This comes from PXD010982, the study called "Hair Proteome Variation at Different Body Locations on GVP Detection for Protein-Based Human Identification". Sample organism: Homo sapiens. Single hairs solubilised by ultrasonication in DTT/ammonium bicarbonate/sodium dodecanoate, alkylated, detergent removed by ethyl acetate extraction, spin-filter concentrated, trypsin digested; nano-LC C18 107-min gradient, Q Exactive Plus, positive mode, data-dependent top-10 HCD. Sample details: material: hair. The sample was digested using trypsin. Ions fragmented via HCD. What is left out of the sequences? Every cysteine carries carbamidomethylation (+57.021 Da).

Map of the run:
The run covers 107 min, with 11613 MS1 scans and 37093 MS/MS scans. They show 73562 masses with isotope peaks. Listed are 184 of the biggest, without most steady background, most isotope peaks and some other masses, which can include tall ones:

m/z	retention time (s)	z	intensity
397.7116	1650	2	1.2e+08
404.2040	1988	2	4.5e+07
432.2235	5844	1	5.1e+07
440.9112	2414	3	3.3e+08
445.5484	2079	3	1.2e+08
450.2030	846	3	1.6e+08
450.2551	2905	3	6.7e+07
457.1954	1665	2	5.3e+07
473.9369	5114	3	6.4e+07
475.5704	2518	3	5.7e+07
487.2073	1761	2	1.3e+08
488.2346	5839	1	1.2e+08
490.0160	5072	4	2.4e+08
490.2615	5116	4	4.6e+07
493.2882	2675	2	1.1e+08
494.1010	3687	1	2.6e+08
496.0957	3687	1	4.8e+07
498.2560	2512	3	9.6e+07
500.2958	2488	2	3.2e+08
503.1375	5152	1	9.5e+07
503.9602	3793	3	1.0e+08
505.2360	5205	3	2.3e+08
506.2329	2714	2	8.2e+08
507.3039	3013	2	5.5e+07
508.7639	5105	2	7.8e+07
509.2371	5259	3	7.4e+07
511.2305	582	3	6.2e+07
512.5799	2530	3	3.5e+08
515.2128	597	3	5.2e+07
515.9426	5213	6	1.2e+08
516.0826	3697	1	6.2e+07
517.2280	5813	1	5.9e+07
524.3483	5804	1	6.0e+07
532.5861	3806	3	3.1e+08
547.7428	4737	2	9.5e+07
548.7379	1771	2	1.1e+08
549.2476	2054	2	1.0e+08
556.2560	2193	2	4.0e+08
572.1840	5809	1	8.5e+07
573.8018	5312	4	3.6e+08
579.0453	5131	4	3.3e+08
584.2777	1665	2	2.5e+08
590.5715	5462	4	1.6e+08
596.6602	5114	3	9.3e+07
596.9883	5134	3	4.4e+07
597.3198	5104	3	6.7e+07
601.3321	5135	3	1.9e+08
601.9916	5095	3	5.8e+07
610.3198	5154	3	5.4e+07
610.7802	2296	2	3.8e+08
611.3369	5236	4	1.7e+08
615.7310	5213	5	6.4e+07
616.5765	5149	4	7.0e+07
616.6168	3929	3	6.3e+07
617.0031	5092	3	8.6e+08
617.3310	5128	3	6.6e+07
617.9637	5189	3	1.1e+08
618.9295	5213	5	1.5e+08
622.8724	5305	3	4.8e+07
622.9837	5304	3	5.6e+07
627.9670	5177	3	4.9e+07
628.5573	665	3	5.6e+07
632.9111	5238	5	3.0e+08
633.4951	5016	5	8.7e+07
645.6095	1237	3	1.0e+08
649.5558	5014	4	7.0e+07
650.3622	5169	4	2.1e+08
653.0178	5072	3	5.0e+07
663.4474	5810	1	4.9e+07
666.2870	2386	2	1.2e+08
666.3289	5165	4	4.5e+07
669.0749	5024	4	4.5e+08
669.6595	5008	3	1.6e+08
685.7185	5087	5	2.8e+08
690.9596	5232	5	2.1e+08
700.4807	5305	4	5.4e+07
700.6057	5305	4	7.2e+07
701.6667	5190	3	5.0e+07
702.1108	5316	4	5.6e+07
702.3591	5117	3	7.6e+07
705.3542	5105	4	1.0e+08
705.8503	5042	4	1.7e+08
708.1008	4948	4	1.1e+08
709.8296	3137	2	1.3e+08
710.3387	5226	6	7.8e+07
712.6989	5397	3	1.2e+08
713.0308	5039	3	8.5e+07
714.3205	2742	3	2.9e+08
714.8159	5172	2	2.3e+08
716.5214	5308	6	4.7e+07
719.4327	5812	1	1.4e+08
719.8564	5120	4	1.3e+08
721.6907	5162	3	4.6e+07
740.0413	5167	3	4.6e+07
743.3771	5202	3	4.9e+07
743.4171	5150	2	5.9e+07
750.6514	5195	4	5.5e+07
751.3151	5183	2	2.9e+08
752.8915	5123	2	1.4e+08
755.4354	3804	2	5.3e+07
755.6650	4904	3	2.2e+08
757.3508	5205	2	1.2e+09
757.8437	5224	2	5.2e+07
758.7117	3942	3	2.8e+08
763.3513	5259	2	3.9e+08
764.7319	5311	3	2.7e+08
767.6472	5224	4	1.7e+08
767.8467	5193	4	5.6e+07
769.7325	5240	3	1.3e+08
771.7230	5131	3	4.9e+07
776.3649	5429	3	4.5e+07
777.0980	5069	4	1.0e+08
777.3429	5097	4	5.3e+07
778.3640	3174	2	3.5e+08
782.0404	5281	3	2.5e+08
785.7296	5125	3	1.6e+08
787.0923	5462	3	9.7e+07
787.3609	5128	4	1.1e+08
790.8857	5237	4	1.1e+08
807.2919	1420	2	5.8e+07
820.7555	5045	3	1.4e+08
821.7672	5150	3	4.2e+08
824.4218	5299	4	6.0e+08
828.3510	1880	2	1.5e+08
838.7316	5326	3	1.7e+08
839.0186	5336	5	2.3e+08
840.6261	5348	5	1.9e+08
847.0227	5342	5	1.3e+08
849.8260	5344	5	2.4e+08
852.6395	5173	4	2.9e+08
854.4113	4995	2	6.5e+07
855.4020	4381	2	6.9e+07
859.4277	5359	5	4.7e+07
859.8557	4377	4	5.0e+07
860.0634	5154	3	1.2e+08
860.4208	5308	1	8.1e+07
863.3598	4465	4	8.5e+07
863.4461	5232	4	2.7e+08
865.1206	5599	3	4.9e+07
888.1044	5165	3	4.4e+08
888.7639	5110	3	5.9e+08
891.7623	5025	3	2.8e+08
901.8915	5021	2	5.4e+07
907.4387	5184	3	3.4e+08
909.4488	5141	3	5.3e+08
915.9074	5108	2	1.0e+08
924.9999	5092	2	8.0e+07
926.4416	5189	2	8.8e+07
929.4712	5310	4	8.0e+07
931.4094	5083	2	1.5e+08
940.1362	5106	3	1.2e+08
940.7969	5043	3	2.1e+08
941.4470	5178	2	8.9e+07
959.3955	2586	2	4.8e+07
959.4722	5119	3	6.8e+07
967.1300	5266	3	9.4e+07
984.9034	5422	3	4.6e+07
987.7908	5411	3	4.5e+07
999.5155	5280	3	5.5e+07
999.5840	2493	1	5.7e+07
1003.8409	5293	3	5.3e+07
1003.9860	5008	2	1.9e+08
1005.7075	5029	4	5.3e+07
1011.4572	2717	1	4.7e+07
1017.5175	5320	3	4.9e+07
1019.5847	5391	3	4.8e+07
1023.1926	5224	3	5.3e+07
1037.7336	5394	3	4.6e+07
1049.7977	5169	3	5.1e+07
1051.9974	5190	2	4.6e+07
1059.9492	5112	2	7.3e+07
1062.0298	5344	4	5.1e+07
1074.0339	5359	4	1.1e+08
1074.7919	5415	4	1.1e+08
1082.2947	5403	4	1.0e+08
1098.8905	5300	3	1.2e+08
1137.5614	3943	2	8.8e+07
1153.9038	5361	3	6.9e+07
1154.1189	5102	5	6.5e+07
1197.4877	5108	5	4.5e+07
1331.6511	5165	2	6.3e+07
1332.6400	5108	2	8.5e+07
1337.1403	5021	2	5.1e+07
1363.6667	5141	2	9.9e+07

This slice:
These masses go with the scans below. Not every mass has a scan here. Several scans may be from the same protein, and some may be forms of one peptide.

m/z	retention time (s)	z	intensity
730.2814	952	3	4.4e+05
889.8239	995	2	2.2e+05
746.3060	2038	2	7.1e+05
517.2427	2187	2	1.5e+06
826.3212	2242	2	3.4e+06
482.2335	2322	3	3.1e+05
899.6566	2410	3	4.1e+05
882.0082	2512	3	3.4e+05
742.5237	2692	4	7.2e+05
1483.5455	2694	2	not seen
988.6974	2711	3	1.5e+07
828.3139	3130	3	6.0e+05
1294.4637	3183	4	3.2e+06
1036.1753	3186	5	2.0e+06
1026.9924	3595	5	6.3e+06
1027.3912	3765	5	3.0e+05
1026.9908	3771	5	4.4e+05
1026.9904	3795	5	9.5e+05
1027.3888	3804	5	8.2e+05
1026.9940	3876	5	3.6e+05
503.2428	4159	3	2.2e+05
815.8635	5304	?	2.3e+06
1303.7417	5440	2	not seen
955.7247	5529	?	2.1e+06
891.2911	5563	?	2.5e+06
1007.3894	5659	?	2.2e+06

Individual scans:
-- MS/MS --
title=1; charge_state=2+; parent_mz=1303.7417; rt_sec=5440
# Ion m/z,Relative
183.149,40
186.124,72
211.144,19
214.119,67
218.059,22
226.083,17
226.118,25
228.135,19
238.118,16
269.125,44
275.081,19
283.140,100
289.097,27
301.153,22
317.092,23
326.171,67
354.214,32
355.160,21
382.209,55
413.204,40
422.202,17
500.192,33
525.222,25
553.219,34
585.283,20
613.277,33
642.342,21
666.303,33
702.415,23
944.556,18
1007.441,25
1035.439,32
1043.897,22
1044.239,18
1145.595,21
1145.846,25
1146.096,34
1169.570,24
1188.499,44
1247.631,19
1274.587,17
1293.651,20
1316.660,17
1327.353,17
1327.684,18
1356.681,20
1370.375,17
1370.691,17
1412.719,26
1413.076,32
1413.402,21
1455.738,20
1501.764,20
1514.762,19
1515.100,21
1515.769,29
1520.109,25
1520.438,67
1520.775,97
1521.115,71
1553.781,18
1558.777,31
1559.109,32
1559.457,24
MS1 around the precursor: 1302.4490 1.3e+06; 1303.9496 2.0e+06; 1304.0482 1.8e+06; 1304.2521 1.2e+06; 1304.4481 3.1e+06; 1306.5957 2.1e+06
Putative peptide: unassigned

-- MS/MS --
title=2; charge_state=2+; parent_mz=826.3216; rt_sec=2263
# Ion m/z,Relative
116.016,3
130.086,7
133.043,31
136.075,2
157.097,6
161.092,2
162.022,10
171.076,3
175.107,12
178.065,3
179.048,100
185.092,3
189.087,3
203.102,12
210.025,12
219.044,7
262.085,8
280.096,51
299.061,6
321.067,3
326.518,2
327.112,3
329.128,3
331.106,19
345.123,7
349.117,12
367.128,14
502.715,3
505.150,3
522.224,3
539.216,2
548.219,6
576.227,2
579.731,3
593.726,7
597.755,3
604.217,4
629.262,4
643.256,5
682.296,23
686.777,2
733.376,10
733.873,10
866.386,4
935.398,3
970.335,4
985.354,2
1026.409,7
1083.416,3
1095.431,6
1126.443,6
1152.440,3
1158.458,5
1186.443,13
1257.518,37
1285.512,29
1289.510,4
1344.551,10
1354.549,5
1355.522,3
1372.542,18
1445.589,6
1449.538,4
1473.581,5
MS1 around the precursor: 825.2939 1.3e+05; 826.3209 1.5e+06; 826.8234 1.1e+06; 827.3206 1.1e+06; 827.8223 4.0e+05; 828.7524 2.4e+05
Putative peptide: TTCYRPSCCVSTC, very high
Peak annotations:
mz,ion
133.043,Imm-C(cam)
136.075,Imm-Y
161.092,internal ST-CO
171.076,internal ST-H2O
175.107,a2
179.048,y1
185.092,b2-H2O
189.087,internal ST
203.102,b2
262.085,y2-H2O
280.096,y2
321.067,internal CC
345.123,b3-H2O
349.117,y3-H2O
367.128,y3
505.150,internal PSCC
593.726,b9^2
604.217,internal PSCCV
643.256,b10^2
682.296,b5
686.777,b11^2
866.386,b7
970.335,y8
1026.409,b8
1126.443,y9
1186.443,b9
1257.518,a10
1285.512,b10
1289.510,y10
1344.551,a11
1355.522,b11-NH3
1372.542,b11
1445.589,a12
1449.538,y11
1473.581,b12

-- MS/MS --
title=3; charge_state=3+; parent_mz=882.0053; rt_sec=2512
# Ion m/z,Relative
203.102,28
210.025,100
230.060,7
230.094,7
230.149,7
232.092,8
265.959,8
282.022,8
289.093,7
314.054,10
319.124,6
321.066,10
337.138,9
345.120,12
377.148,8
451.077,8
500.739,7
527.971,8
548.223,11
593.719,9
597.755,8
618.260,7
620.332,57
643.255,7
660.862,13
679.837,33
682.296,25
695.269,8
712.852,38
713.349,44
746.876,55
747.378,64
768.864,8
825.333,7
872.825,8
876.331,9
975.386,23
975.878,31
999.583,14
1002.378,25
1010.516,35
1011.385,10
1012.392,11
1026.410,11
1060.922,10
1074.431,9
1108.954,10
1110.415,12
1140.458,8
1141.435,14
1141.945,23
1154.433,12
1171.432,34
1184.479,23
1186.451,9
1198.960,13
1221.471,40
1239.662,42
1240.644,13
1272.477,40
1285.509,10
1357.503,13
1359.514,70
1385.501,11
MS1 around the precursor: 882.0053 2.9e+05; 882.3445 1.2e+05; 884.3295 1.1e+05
Against scan 2, this peptide measures about 992.37 Da heavier. The peaks in common include that scan's b2, b5, b8, b9, b9^2, b10 and b10^2. Shifted by that mass: that scan's y1 to 1171.432 (y10 here), y2 to 1272.477 (y11 here), y3 to 1359.514 (y12 here).
Putative peptide: TTCYRPSCCVSTCCRPTCSSGS, high
Peak annotations:
mz,ion
203.102,b2
232.092,y3-H2O
319.124,y4-H2O
337.138,y4
345.120,b3-H2O
593.719,b9^2
643.255,b10^2
682.296,b5
695.269,y7
876.331,prec-NH3^3
975.386,b15^2
1011.385,y9
1012.392,y9 M+1
1026.410,b8
1074.431,b17^2
1141.435,y19^2
1141.945,y19^2 M+1
1154.433,b18^2
1171.432,y10
1186.451,b9
1221.471,y20^2
1272.477,y11
1285.509,b10
1359.514,y12

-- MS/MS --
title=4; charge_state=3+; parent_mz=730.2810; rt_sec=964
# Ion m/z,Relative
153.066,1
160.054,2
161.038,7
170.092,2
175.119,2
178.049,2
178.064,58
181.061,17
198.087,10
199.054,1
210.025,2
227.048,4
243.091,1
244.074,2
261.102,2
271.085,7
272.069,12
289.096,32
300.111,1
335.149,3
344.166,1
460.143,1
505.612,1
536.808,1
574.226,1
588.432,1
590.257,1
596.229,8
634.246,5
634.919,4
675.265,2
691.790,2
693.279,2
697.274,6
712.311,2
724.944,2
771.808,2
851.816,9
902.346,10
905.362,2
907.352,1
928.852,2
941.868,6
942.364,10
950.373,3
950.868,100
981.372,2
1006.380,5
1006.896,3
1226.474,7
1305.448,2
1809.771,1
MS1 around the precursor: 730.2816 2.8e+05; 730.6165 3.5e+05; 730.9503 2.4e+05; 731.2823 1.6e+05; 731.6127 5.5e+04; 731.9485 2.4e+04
Putative peptide: CQPTCCRPSCGQTTCCR, very high
Peak annotations:
mz,ion
175.119,y1
261.102,a2
271.085,b2-H2O
272.069,b2-NH3
289.096,b2
335.149,y2
574.226,b9^2
596.229,y4
634.246,y15^3
691.790,y11^2
697.274,y5
771.808,y12^2
851.816,y13^2
902.346,y14^2
941.868,y15-H2O^2
942.364,y15-NH3^2
950.868,y15^2
1006.380,y16-NH3^2
1226.474,y10

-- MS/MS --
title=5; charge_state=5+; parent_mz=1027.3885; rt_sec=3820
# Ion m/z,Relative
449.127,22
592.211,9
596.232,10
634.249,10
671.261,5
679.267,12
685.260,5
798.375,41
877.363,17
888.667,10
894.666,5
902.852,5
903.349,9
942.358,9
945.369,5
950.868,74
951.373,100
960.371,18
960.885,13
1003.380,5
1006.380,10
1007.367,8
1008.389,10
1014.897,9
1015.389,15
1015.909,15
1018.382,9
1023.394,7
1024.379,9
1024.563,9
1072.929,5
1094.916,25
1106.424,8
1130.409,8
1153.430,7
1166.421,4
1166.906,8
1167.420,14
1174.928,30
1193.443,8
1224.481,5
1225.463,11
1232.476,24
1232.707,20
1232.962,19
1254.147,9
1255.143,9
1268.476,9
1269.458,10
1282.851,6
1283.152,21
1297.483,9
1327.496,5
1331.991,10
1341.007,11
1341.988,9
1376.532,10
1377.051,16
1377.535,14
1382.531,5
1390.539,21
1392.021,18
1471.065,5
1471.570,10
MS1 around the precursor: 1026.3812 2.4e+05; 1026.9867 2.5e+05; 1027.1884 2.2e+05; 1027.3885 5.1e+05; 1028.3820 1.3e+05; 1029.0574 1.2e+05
Putative peptide: TTCCRPSCCVSSCFRPQCCQ(deam)SVYCQPTCCRPSCGQTTCCR at M+2, moderate / TTCCRPSCCVSSCFRPQCCQSVYCQPTCCRPSCGQTTCCR at M+3, very low / TTCCRPSCCVSSCFRPQ(deam)CCQSVYCQPTCCRPSCGQTTCCR at M+2, very low
The extra dalton could be deamidation or an isotope peak.
Peak annotations (best match):
mz,ion
449.127,internal QCC
592.211,b9^2
596.232,y4
634.249,y15^3
679.267,b5
685.260,b11^2
942.358,y15-NH3^2
950.868,y15^2
951.373,b15-H2O^2
960.371,b15^2
1006.380,y16-NH3^2
1014.897,y16^2
1023.394,b8
1024.379,y8-H2O
1072.929,b17^2
1094.916,y17^2
1232.962,b19^2
1297.483,b20^2
1331.991,b21-H2O^2
1341.007,b21^2
1390.539,b22^2

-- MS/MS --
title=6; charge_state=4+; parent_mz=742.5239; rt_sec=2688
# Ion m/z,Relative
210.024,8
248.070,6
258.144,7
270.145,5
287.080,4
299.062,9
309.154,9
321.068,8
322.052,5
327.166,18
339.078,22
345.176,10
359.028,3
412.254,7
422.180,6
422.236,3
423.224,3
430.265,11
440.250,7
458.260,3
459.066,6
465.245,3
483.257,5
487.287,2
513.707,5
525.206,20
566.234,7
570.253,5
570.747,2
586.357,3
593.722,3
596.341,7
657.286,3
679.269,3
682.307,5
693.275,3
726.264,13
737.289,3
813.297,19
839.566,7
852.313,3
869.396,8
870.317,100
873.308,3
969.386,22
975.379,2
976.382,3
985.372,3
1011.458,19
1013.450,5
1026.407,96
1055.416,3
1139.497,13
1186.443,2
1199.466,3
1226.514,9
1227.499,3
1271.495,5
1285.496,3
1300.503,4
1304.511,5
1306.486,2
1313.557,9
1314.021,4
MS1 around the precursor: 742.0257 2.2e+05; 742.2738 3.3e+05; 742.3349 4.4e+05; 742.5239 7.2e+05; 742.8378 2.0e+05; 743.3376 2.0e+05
Putative peptide: TTCYRPSCCVSTCCRPTCSSGSCC at M+3, high
Peak annotations:
mz,ion
321.068,y2-H2O
339.078,y2
513.707,b8^2
593.722,b9^2
682.307,b5
737.289,b12^2
975.379,b15^2
1026.407,b8
1186.443,b9
1285.496,b10
1304.511,b22-H2O^2

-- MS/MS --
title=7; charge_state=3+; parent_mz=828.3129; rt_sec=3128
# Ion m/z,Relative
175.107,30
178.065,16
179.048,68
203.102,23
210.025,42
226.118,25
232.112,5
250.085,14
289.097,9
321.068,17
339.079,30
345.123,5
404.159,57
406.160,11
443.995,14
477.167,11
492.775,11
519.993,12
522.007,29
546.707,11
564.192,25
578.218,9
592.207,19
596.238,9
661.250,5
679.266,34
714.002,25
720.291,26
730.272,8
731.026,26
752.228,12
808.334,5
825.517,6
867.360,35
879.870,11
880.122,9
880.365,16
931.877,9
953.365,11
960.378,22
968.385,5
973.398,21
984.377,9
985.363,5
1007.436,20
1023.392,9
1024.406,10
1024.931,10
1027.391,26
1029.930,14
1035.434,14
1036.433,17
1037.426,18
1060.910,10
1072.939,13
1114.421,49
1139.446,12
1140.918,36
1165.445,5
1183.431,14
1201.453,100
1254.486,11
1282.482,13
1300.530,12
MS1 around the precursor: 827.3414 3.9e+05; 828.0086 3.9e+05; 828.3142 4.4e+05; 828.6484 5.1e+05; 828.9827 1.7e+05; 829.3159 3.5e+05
Putative peptide: TTCCRPSCCVSSCFRPQCC, very high
Peak annotations:
mz,ion
175.107,a2
179.048,y1
203.102,b2
226.118,internal PQ
289.097,internal QC
321.068,y2-H2O
339.079,y2
345.123,b3-H2O
477.167,internal CCR
564.192,y4
578.218,internal TCCR
592.207,b9^2
661.250,b5-H2O
679.266,b5
720.291,y5
867.360,y6
960.378,b15^2
1023.392,b8
1027.391,y7
1060.910,y16^2
1072.939,b17^2
1114.421,y8
1140.918,y17^2
1201.453,y9
1254.486,a10
1282.482,b10
1300.530,y10

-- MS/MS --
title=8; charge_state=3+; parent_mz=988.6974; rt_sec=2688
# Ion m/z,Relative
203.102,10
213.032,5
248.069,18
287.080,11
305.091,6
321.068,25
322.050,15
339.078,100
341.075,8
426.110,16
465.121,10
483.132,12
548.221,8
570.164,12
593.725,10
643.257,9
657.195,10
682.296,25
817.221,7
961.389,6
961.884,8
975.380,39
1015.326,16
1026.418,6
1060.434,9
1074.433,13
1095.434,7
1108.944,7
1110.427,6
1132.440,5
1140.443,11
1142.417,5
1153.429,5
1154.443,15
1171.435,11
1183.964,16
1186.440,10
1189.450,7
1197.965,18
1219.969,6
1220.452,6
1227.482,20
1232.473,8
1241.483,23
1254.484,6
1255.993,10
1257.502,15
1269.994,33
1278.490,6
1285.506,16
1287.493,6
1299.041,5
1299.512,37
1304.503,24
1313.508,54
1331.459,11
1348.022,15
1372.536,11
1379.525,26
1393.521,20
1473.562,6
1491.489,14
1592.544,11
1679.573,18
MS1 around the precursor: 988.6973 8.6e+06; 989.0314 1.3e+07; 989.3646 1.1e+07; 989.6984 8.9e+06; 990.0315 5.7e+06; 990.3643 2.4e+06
Compared with scan 3, this peptide measures about 320.08 Da heavier. Recurring here: scan 3's b8, b9, b9^2, b10, b10^2, b15^2, b17^2 and b18^2. Shifted by that mass: scan 3's y7 to 1015.326 (y9 here), y9 to 1331.459 (y11 here), y10 to 1491.489 (y12 here), y11 to 1592.544 (y13 here), y12 to 1679.573 (y14 here).
Putative peptide: TTCYRPSCCVSTCCRPTCSSGSCC, very high
Peak annotations:
mz,ion
203.102,b2
248.069,internal SC
287.080,internal GSC-H2O
305.091,internal GSC
321.068,y2-H2O
339.078,y2
426.110,y3
465.121,y4-H2O
483.132,y4
570.164,y5
593.725,b9^2
643.257,b10^2
657.195,y6
682.296,b5
817.221,y7
975.380,b15^2
1015.326,y9
1026.418,b8
1074.433,b17^2
1153.429,y10-H2O
1154.443,b18^2
1171.435,y10
1186.440,b9
1189.450,b19-NH3^2
1197.965,b19^2
1232.473,b20-H2O^2
1241.483,b20^2
1269.994,b21^2
1285.506,b10
1304.503,b22-H2O^2
1313.508,b22^2
1331.459,y11
1372.536,b11
1393.521,b23^2
1491.489,y12
1592.544,y13
1679.573,y14

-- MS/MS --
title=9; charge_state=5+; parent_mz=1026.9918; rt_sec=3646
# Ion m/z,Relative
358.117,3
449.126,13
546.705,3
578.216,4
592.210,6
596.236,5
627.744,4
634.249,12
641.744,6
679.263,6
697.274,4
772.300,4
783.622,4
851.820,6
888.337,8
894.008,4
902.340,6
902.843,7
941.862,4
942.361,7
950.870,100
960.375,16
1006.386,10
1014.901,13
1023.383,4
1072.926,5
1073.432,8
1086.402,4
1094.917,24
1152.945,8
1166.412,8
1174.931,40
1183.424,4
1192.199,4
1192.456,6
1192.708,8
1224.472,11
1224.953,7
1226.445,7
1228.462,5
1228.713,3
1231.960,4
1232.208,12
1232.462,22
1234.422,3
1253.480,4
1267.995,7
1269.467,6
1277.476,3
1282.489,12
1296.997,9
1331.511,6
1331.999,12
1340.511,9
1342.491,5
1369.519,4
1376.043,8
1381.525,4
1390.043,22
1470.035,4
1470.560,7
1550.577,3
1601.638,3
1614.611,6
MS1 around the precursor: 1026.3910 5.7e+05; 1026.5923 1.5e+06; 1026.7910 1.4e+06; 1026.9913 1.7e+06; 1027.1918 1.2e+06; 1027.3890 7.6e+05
Putative peptide: TTCCRPSCCVSSCFRPQCCQSVYCQPTCCRPSCGQTTCCR at M+1, high
Peak annotations:
mz,ion
449.126,internal QCC
578.216,y4-H2O
592.210,b9^2
596.236,y4
634.249,y15^3
641.744,b10^2
679.263,b5
697.274,y5
851.820,y13^2
894.008,b21^3
902.340,y14^2
902.843,y14^2 M+1
941.862,y15-H2O^2
942.361,y15-NH3^2
950.870,y15^2
960.375,b15^2
1006.386,y16-NH3^2
1014.901,y16^2
1023.383,b8
1072.926,b17^2
1073.432,b17^2 M+1
1086.402,y17-NH3^2
1094.917,y17^2
1152.945,b18^2
1183.424,b9
1282.489,b10
1296.997,b20^2
1331.511,b21-H2O^2
1331.999,b21-NH3^2
1340.511,b21^2
1369.519,b11
1381.525,b22-NH3^2
1390.043,b22^2

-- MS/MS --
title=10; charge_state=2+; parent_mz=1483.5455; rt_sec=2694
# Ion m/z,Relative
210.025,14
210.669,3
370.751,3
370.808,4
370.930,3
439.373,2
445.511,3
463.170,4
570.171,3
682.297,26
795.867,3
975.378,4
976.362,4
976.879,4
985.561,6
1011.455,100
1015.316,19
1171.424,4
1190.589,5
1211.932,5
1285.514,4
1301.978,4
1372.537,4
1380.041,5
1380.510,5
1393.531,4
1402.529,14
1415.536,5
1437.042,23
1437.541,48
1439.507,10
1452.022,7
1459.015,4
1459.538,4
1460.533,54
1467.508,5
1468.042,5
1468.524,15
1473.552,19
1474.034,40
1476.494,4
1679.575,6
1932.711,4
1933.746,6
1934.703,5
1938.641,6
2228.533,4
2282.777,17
Putative peptide: TTCYRPSCCVSTCCRPTCSSGSCC at M+2, high
Peak annotations:
mz,ion
570.171,y5
682.297,b5
975.378,b15^2
1015.316,y9
1171.424,y10
1285.514,b10
1372.537,b11
1393.531,b23^2
1473.552,prec-H2O^2
1474.034,prec-NH3^2
1679.575,y14
1932.711,b15-NH3
1938.641,y16
2282.777,y19

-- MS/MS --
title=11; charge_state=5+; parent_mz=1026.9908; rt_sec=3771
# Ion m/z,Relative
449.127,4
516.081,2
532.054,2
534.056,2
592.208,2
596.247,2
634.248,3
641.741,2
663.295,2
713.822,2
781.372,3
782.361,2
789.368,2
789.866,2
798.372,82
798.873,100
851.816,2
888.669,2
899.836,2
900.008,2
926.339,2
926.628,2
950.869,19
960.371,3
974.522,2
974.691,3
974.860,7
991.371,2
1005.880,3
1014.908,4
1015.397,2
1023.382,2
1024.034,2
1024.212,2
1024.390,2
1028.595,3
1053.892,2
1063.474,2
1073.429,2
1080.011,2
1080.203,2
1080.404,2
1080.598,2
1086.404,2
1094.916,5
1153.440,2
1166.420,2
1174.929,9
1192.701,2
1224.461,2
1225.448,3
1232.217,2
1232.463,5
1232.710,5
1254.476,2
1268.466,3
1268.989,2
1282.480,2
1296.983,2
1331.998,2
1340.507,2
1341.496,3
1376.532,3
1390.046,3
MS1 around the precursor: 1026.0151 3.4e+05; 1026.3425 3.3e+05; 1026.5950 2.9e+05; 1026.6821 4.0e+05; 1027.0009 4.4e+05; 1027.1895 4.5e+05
Putative peptide: TTCCRPSCCVSSCFRPQCCQSVYCQPTCCRPSCGQTTCCR at M+1, low / TTCCRPSCCVSSCFRPQ(deam)CCQSVYCQPTCCRPSCGQTTCCR, very low / TTCCRPSCCVSSCFRPQCCQSVYCQ(deam)PTCCRPSCGQTTCCR, very low
Peak annotations (best match):
mz,ion
592.208,b9^2
634.248,y15^3
641.741,b10^2
851.816,y13^2
950.869,y15^2
960.371,b15^2
1005.880,y16-H2O^2
1014.908,y16^2
1023.382,b8
1024.390,y8-H2O
1086.404,y17-NH3^2
1094.916,y17^2
1224.461,b19-NH3^2
1254.476,y29^3
1282.480,b10
1296.983,b20^2
1331.998,b21-NH3^2
1340.507,b21^2
1390.046,b22^2

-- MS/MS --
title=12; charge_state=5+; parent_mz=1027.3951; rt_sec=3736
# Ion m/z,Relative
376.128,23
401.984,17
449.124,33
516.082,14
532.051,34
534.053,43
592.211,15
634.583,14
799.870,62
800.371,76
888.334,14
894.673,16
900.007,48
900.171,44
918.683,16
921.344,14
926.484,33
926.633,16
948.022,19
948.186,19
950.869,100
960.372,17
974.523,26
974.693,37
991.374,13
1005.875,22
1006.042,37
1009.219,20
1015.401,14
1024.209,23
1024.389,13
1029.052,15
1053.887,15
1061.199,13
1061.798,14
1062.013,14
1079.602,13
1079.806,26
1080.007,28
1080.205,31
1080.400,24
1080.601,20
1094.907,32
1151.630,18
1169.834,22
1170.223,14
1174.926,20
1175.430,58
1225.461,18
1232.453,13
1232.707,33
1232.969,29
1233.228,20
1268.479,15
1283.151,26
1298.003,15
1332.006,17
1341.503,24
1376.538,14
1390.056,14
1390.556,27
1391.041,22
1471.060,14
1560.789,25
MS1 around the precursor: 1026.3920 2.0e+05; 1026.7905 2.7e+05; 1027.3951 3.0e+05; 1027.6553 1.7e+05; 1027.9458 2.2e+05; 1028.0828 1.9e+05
Putative peptide: TTCCRPSCCVSSCFRPQCCQSVYCQ(deam)PTCCRPSCGQTTCCR at M+2, very low / TTCCRPSCCVSSCFRPQCCQSVYCQPTCCRPSCGQTTCCR at M+3, very low / TTCCRPSCCVSSCFRPQCCQ(deam)SVYCQPTCCRPSCGQTTCCR at M+2, very low
The extra dalton could be deamidation or an isotope peak.
Peak annotations (best match):
mz,ion
592.211,b9^2
950.869,y15^2
960.372,b15^2
1015.401,y16^2
1024.389,y8-H2O
1232.969,b19^2
1332.006,b21-NH3^2
1390.056,b22^2
1390.556,b22^2 M+1

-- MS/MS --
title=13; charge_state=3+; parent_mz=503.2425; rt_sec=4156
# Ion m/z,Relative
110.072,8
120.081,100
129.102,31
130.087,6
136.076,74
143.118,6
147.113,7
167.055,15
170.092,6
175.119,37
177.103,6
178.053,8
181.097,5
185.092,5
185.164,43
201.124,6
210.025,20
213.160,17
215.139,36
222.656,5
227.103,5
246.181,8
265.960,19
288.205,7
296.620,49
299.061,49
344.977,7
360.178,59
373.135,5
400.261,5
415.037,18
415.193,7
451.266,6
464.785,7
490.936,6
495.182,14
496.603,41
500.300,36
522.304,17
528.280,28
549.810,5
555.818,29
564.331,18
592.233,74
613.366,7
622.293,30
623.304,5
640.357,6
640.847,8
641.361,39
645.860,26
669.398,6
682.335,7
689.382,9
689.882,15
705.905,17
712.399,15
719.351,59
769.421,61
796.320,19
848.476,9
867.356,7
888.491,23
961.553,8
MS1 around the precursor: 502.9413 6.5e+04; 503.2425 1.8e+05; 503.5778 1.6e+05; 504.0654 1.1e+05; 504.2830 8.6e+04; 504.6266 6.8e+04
Putative peptide: REEILAGFPCCR, very high
Peak annotations:
mz,ion
120.081,Imm-F
175.119,y1
296.620,y4^2
415.193,b3
495.182,y3
528.280,b4
592.233,y4
613.366,a5
641.361,b5
712.399,b6
769.421,b7
796.320,y6
867.356,y7

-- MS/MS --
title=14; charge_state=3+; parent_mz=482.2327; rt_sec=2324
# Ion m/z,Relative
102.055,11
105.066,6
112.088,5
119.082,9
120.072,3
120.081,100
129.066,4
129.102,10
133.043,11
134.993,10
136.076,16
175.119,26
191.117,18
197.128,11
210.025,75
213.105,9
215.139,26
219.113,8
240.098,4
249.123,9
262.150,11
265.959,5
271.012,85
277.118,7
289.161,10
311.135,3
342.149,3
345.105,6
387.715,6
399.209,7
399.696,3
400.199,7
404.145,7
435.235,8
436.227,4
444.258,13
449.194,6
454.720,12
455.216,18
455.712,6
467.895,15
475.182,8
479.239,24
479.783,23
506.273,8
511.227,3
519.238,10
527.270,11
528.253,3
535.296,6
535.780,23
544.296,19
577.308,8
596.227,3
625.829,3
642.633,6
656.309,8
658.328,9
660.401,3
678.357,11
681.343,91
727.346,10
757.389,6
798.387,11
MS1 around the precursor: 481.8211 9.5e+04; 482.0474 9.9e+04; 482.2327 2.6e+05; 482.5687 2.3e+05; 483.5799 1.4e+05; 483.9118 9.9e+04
Putative peptide: ELFEQAAEQHSR, very high
Peak annotations:
mz,ion
102.055,a1
112.088,Imm-R-NH3
120.081,Imm-F
175.119,y1
215.139,a2
262.150,y2
399.209,y3
399.696,y7^2
454.720,y8-H2O^2
455.216,y8-NH3^2
519.238,b4
527.270,y4
528.253,y9^2
656.309,y5
658.328,y11^2
727.346,y6
798.387,y7

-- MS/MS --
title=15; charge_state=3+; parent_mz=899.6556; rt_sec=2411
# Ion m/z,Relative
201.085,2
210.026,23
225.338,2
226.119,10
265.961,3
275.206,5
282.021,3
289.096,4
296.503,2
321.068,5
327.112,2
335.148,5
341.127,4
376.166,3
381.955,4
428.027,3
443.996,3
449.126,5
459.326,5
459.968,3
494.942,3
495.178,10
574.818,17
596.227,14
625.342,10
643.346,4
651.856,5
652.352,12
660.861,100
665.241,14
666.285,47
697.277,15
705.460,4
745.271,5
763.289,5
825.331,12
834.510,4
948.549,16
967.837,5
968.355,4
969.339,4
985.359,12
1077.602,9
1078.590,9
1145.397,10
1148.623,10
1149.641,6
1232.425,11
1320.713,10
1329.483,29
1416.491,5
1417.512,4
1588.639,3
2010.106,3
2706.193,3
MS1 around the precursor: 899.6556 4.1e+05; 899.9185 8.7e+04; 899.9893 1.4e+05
Putative peptide: QSVCCQPTCCSPSCCQTTCCR, very high
Peak annotations:
mz,ion
335.148,y2
449.126,internal CCQ
495.178,y3
596.227,y4
665.241,y10^2
697.277,y5
745.271,b6-H2O
763.289,b6
825.331,y6
967.837,y15^2
985.359,y7
1145.397,y8
1232.425,y9
1329.483,y10
1416.491,y11

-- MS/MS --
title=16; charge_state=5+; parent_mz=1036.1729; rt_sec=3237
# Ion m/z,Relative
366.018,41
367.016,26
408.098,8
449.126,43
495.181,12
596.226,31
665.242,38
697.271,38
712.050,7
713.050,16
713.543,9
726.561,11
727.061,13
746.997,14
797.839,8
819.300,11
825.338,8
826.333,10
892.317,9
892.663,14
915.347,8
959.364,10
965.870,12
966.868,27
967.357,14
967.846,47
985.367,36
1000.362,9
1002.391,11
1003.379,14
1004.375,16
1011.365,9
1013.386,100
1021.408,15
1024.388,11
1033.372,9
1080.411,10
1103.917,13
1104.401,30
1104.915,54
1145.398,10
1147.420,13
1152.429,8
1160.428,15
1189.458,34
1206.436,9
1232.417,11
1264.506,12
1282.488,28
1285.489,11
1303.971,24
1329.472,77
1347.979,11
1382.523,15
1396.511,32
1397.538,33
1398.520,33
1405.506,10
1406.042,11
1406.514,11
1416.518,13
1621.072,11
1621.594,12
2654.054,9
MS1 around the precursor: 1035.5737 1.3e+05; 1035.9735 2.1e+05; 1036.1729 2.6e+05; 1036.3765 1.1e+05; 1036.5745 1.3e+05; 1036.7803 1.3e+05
Putative peptide: TTCCRPSCCVSSCCRPQCCQSVCCQPTCCSPSCCQTTCCR at M+3, moderate / TTCCRPSCCVSSCCRPQ(deam)CCQSVCCQPTCCSPSCCQTTCCR at M+2, very low / TTCCRPSCCVSSCCRPQCCQ(deam)SVCCQPTCCSPSCCQTTCCR at M+2, very low
The extra dalton could be deamidation or an isotope peak.
Peak annotations (best match):
mz,ion
449.126,internal QCC
495.181,y3
596.226,y4
665.242,y10^2
697.271,y5
825.338,y6
966.868,b15^2
967.357,y7-H2O
967.846,y15^2
985.367,y7
1145.398,y8
1232.417,y9
1282.488,b10
1329.472,y10
1396.511,b22^2
1398.520,y11-H2O
1416.518,y11
1621.594,y25^2

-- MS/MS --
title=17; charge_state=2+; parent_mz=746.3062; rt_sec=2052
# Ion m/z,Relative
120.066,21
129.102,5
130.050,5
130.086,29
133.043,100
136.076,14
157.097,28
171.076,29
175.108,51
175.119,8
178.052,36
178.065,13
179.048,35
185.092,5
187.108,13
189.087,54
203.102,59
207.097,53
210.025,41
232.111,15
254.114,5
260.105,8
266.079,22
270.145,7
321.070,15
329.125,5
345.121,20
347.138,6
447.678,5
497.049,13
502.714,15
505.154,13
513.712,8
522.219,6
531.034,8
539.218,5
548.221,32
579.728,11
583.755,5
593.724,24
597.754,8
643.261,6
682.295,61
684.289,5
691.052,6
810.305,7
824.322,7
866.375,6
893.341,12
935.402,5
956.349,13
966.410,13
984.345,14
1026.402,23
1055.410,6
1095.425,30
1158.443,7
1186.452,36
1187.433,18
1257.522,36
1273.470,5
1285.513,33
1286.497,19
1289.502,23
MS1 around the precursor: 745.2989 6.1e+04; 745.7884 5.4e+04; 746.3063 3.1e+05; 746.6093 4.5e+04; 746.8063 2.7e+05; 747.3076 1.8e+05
Relative to scan 2, the neutral mass is about 160.03 Da lighter. Shared peaks include that scan's b2, b5, b7, b8, b9, b9^2, b10 and b10^2. Moved by the same mass: that scan's y2 to 120.066 (y1 here), y3 to 207.097 (y2 here), y8 to 810.305 (y7 here), y9 to 966.410 (y8 here), y11 to 1289.502 (y10 here).
Putative peptide: TTCYRPSCCVST, very high
Peak annotations:
mz,ion
120.066,y1
133.043,Imm-C(cam)
136.076,Imm-Y
175.108,a2
185.092,b2-H2O
187.108,internal VS
189.087,y2-H2O
203.102,b2
207.097,y2
232.111,internal CV-CO
260.105,internal CV
321.070,internal CC
329.125,internal CVS-H2O
345.121,b3-H2O
347.138,internal CVS
505.154,internal PSCC
513.712,b8^2
593.724,b9^2
643.261,b10^2
682.295,b5
810.305,y7
866.375,b7
966.410,y8
1026.402,b8
1158.443,a9
1186.452,b9
1257.522,a10
1285.513,b10
1289.502,y10

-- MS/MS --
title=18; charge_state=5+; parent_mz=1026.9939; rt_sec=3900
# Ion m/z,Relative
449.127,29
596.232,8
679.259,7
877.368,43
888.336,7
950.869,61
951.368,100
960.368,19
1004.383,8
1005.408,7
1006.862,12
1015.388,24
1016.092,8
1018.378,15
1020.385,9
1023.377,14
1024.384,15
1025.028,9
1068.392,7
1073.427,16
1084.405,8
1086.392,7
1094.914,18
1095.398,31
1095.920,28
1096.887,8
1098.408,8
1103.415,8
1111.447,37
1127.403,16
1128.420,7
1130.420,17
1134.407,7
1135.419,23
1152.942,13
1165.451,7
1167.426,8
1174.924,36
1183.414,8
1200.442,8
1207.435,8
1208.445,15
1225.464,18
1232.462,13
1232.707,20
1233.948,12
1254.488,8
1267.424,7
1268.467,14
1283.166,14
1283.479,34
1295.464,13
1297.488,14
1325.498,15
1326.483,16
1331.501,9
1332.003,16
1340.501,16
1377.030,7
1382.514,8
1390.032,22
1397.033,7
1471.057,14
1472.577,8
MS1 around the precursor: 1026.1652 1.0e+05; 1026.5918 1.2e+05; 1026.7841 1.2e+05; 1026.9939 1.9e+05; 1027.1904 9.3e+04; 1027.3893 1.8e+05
Relative to scan 7, the neutral mass is about 2648.02 Da heavier. The peaks in common include that scan's b5, b8 and b15^2.
Putative peptide: TTCCRPSCCVSSCFRPQCCQSVYCQ(deam)PTCCRPSCGQTTCCR, moderate / TTCCRPSCCVSSCFRPQCCQSVYCQPTCCRPSCGQ(deam)TTCCR, very low / TTCCRPSCCVSSCFRPQCCQSVYCQPTCCRPSCGQTTCCR at M+1, very low
Peak annotations (best match):
mz,ion
449.127,internal QCC
596.232,y4
679.259,b5
950.869,y15^2
951.368,b15-H2O^2
960.368,b15^2
1006.862,y16-NH3^2
1015.388,y16^2
1023.377,b8
1024.384,y8-H2O
1086.392,y17-H2O^2
1095.398,y17^2
1152.942,b18^2
1183.414,b9
1208.445,y10-H2O
1283.479,prec^4
1325.498,y21-NH3^2
1331.501,b21-H2O^2
1332.003,b21-NH3^2
1340.501,b21^2
1390.032,b22^2

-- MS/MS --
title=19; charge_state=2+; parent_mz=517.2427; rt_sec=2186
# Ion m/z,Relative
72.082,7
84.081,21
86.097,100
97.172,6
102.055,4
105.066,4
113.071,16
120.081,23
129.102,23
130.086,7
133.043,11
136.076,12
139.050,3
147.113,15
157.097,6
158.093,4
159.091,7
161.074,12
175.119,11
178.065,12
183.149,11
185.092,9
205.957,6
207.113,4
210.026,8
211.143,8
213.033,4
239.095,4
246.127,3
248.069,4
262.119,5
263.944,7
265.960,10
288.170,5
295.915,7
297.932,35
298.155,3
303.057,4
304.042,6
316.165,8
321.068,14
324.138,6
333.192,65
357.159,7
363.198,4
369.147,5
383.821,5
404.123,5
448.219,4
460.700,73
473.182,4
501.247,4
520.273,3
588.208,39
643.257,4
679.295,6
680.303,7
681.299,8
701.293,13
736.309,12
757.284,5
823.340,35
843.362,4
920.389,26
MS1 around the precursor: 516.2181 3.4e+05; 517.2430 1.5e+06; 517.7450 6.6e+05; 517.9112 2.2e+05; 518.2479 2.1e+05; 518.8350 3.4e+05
Putative peptide: IPSCQDWK, very high
Peak annotations:
mz,ion
84.081,Imm-K-NH3
86.097,Imm-L/I
129.102,y1-H2O
130.086,y1-NH3
133.043,Imm-C(cam)
147.113,y1
157.097,internal PS-CO
159.091,Imm-W
183.149,a2
185.092,internal PS
211.143,b2
248.069,internal SC
316.165,y2-NH3
333.192,y2
404.123,internal CQD
448.219,y3
460.700,y7^2
473.182,internal PSCQ
588.208,internal PSCQD
701.293,b6
736.309,y5
823.340,y6
920.389,y7

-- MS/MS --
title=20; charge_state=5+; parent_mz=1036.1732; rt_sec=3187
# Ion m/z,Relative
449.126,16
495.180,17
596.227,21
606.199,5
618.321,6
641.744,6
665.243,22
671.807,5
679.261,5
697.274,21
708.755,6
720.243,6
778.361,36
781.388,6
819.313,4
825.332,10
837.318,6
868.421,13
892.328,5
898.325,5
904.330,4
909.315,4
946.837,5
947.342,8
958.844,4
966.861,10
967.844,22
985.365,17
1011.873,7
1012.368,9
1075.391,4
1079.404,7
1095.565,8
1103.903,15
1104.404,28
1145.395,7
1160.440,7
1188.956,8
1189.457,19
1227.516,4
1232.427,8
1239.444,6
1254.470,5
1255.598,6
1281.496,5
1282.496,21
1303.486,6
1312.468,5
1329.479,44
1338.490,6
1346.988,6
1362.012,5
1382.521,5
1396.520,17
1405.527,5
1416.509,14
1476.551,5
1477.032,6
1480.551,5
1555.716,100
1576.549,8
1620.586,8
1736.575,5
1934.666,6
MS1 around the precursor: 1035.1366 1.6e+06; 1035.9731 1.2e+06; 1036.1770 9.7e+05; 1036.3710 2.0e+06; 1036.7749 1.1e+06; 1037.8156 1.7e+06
Putative peptide: TTCCRPSCCVSSCCRPQCCQSVCCQPTCCSPSCCQTTCCR at M+3, very high
Peak annotations:
mz,ion
449.126,internal QCC
495.180,y3
596.227,y4
606.199,internal PTCCS
641.744,b10^2
665.243,y10^2
679.261,b5
697.274,y5
708.755,y11^2
825.332,y6
898.325,b21^3
958.844,y15-H2O^2
966.861,b15^2
967.844,y15^2
985.365,y7
1079.404,b17^2
1145.395,y8
1232.427,y9
1239.444,b19^2
1303.486,b20^2
1312.468,y10-NH3
1329.479,y10
1338.490,b21-NH3^2
1346.988,b21^2
1396.520,b22^2
1416.509,y11
1476.551,b23^2
1576.549,y12
1620.586,b25^2
1736.575,y13
1934.666,y15

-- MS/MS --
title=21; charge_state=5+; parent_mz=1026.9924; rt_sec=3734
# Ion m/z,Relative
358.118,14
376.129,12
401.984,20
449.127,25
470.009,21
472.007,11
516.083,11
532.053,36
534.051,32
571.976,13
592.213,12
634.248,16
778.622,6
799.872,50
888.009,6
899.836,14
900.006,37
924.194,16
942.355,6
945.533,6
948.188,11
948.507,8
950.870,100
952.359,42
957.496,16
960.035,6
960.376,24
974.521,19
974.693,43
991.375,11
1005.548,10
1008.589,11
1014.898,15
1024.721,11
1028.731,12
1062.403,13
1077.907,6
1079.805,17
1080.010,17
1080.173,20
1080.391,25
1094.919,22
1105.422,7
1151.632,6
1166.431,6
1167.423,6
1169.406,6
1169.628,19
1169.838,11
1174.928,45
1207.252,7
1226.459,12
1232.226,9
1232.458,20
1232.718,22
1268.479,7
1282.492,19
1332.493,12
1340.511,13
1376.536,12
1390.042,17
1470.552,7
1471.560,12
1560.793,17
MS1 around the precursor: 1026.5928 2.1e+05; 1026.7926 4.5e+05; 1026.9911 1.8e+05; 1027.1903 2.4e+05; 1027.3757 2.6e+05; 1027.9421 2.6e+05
Putative peptide: TTCCRPSCCVSSCFRPQCCQSVYCQPTCCRPSCGQTTCCR at M+1, low
Peak annotations:
mz,ion
358.118,internal CQS-H2O
376.129,internal CQS
449.127,internal QCC
592.213,b9^2
634.248,y15^3
942.355,y15-NH3^2
950.870,y15^2
960.376,b15^2
1014.898,y16^2
1094.919,y17^2
1167.423,y18-H2O^2
1226.459,y10
1282.492,b10
1340.511,b21^2
1390.042,b22^2
1471.560,b23^2

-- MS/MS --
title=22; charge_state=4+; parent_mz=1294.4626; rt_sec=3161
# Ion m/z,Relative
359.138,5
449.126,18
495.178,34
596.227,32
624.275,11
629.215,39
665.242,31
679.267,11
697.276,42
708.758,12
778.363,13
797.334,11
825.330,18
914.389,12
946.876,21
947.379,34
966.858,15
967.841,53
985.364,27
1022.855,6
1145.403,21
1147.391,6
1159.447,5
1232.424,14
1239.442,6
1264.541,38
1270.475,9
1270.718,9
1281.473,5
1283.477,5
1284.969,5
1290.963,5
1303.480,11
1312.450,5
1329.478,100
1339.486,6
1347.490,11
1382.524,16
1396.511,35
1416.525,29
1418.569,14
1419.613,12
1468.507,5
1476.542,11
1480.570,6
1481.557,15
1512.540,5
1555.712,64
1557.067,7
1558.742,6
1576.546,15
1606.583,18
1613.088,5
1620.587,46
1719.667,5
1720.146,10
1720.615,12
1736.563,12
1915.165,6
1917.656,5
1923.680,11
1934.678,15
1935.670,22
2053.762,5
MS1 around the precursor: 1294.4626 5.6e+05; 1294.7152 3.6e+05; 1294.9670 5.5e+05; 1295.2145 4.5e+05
Putative peptide: TTCCRPSCCVSSCCRPQCCQSVCCQPTCCSPSCCQTTCCR at M+1, high
Peak annotations:
mz,ion
359.138,internal PTC
449.126,internal QCC
495.178,y3
596.227,y4
665.242,y10^2
679.267,b5
697.276,y5
708.758,y11^2
825.330,y6
966.858,b15^2
967.841,y15^2
985.364,y7
1022.855,y16-H2O^2
1145.403,y8
1159.447,b18^2
1232.424,y9
1239.442,b19^2
1284.969,y20^2
1303.480,b20^2
1312.450,y10-NH3
1329.478,y10
1396.511,b22^2
1416.525,y11
1476.542,b23^2
1576.546,y12
1620.587,b25^2
1736.563,y13
1917.656,y15-NH3
1934.678,y15
1935.670,y15 M+1

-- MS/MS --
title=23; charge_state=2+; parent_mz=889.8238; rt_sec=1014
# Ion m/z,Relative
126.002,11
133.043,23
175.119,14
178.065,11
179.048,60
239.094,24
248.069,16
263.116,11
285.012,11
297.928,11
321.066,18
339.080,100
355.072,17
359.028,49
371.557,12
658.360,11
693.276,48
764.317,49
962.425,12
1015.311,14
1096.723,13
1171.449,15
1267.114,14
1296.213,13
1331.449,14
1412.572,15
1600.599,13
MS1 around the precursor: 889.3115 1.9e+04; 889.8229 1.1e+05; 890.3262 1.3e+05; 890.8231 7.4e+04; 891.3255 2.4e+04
Relative to scan 8, the neutral mass is about 1185.44 Da lighter. Shared peaks include that scan's y2, y9, y10 and y11.
Putative peptide: VSTCCRPTCSSGSCC, high
Peak annotations:
mz,ion
133.043,Imm-C(cam)
179.048,y1
248.069,internal CS
339.080,y2
764.317,b6
962.425,b8
1015.311,y9
1171.449,y10
1331.449,y11
1600.599,b14

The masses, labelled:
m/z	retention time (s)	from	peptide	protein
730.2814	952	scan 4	CQPTCCRPSCGQTTCCR	KRTAP4-2 (or a close relative)
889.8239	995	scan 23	VSTCCRPTCSSGSCC	KRTAP4-2 (or a close relative)
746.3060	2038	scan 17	TTCYRPSCCVST	KRTAP4-2 (or a close relative)
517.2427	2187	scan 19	IPSCQDWK	CALHM4
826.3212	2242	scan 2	TTCYRPSCCVSTC	KRTAP4-2 (or a close relative)
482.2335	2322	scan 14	ELFEQAAEQHSR	CALHM4
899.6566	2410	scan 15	QSVCCQPTCCSPSCCQTTCCR	KRTAP4-2 (or a close relative)
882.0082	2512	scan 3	TTCYRPSCCVSTCCRPTCSSGS	KRTAP4-2 (or a close relative)
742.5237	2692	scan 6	TTCYRPSCCVSTCCRPTCSSGSCC at M+3	KRTAP4-2 (or a close relative)
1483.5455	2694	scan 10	TTCYRPSCCVSTCCRPTCSSGSCC at M+2	KRTAP4-2 (or a close relative)
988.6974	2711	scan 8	TTCYRPSCCVSTCCRPTCSSGSCC	KRTAP4-2 (or a close relative)
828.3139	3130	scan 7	TTCCRPSCCVSSCFRPQCC	KRTAP4-2 (or a close relative)
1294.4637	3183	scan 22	TTCCRPSCCVSSCCRPQCCQSVCCQPTCCSPSCCQTTCCR at M+1	KRTAP4-2 (or a close relative)
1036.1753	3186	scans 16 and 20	TTCCRPSCCVSSCCRPQCCQSVCCQPTCCSPSCCQTTCCR at M+3	KRTAP4-2 (or a close relative)
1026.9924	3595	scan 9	TTCCRPSCCVSSCFRPQCCQSVYCQPTCCRPSCGQTTCCR at M+1	KRTAP4-2 (or a close relative)
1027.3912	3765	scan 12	TTCCRPSCCVSSCFRPQCCQSVYCQ(deam)PTCCRPSCGQTTCCR at M+2 (only a guess)	KRTAP4-2 (or a close relative), if the peptide is right
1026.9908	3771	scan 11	TTCCRPSCCVSSCFRPQCCQSVYCQPTCCRPSCGQTTCCR at M+1 (modification uncertain)	KRTAP4-2 (or a close relative)
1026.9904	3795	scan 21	TTCCRPSCCVSSCFRPQCCQSVYCQPTCCRPSCGQTTCCR at M+1 (uncertain)	KRTAP4-2 (or a close relative), if the peptide is right
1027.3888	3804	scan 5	TTCCRPSCCVSSCFRPQCCQ(deam)SVYCQPTCCRPSCGQTTCCR at M+2 (uncertain)	KRTAP4-2 (or a close relative)
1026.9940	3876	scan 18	TTCCRPSCCVSSCFRPQCCQSVYCQ(deam)PTCCRPSCGQTTCCR (modification uncertain)	KRTAP4-2 (or a close relative)
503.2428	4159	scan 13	REEILAGFPCCR	CALHM4
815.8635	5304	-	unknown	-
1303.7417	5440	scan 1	unknown	-
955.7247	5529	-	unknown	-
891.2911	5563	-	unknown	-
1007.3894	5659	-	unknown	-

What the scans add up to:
- Scans 2, 3, 4, 5, 6, 7, 8, 9, 10, 11, 15, 16, 17, 18, 20, 22 and 23: 10 peptides of Keratin-associated protein 4-2 (KRTAP4-2, Q9BYR5). These scans cover residues 33-136 of its 136 residues. Scans 12 and 21 may belong here too.
- Scans 13, 14 and 19: 3 peptides of Calcium homeostasis modulator protein 4 (CALHM4, Q5JW98). These scans cover residues 153-164, 230-241 and 266-273 of its 314 residues.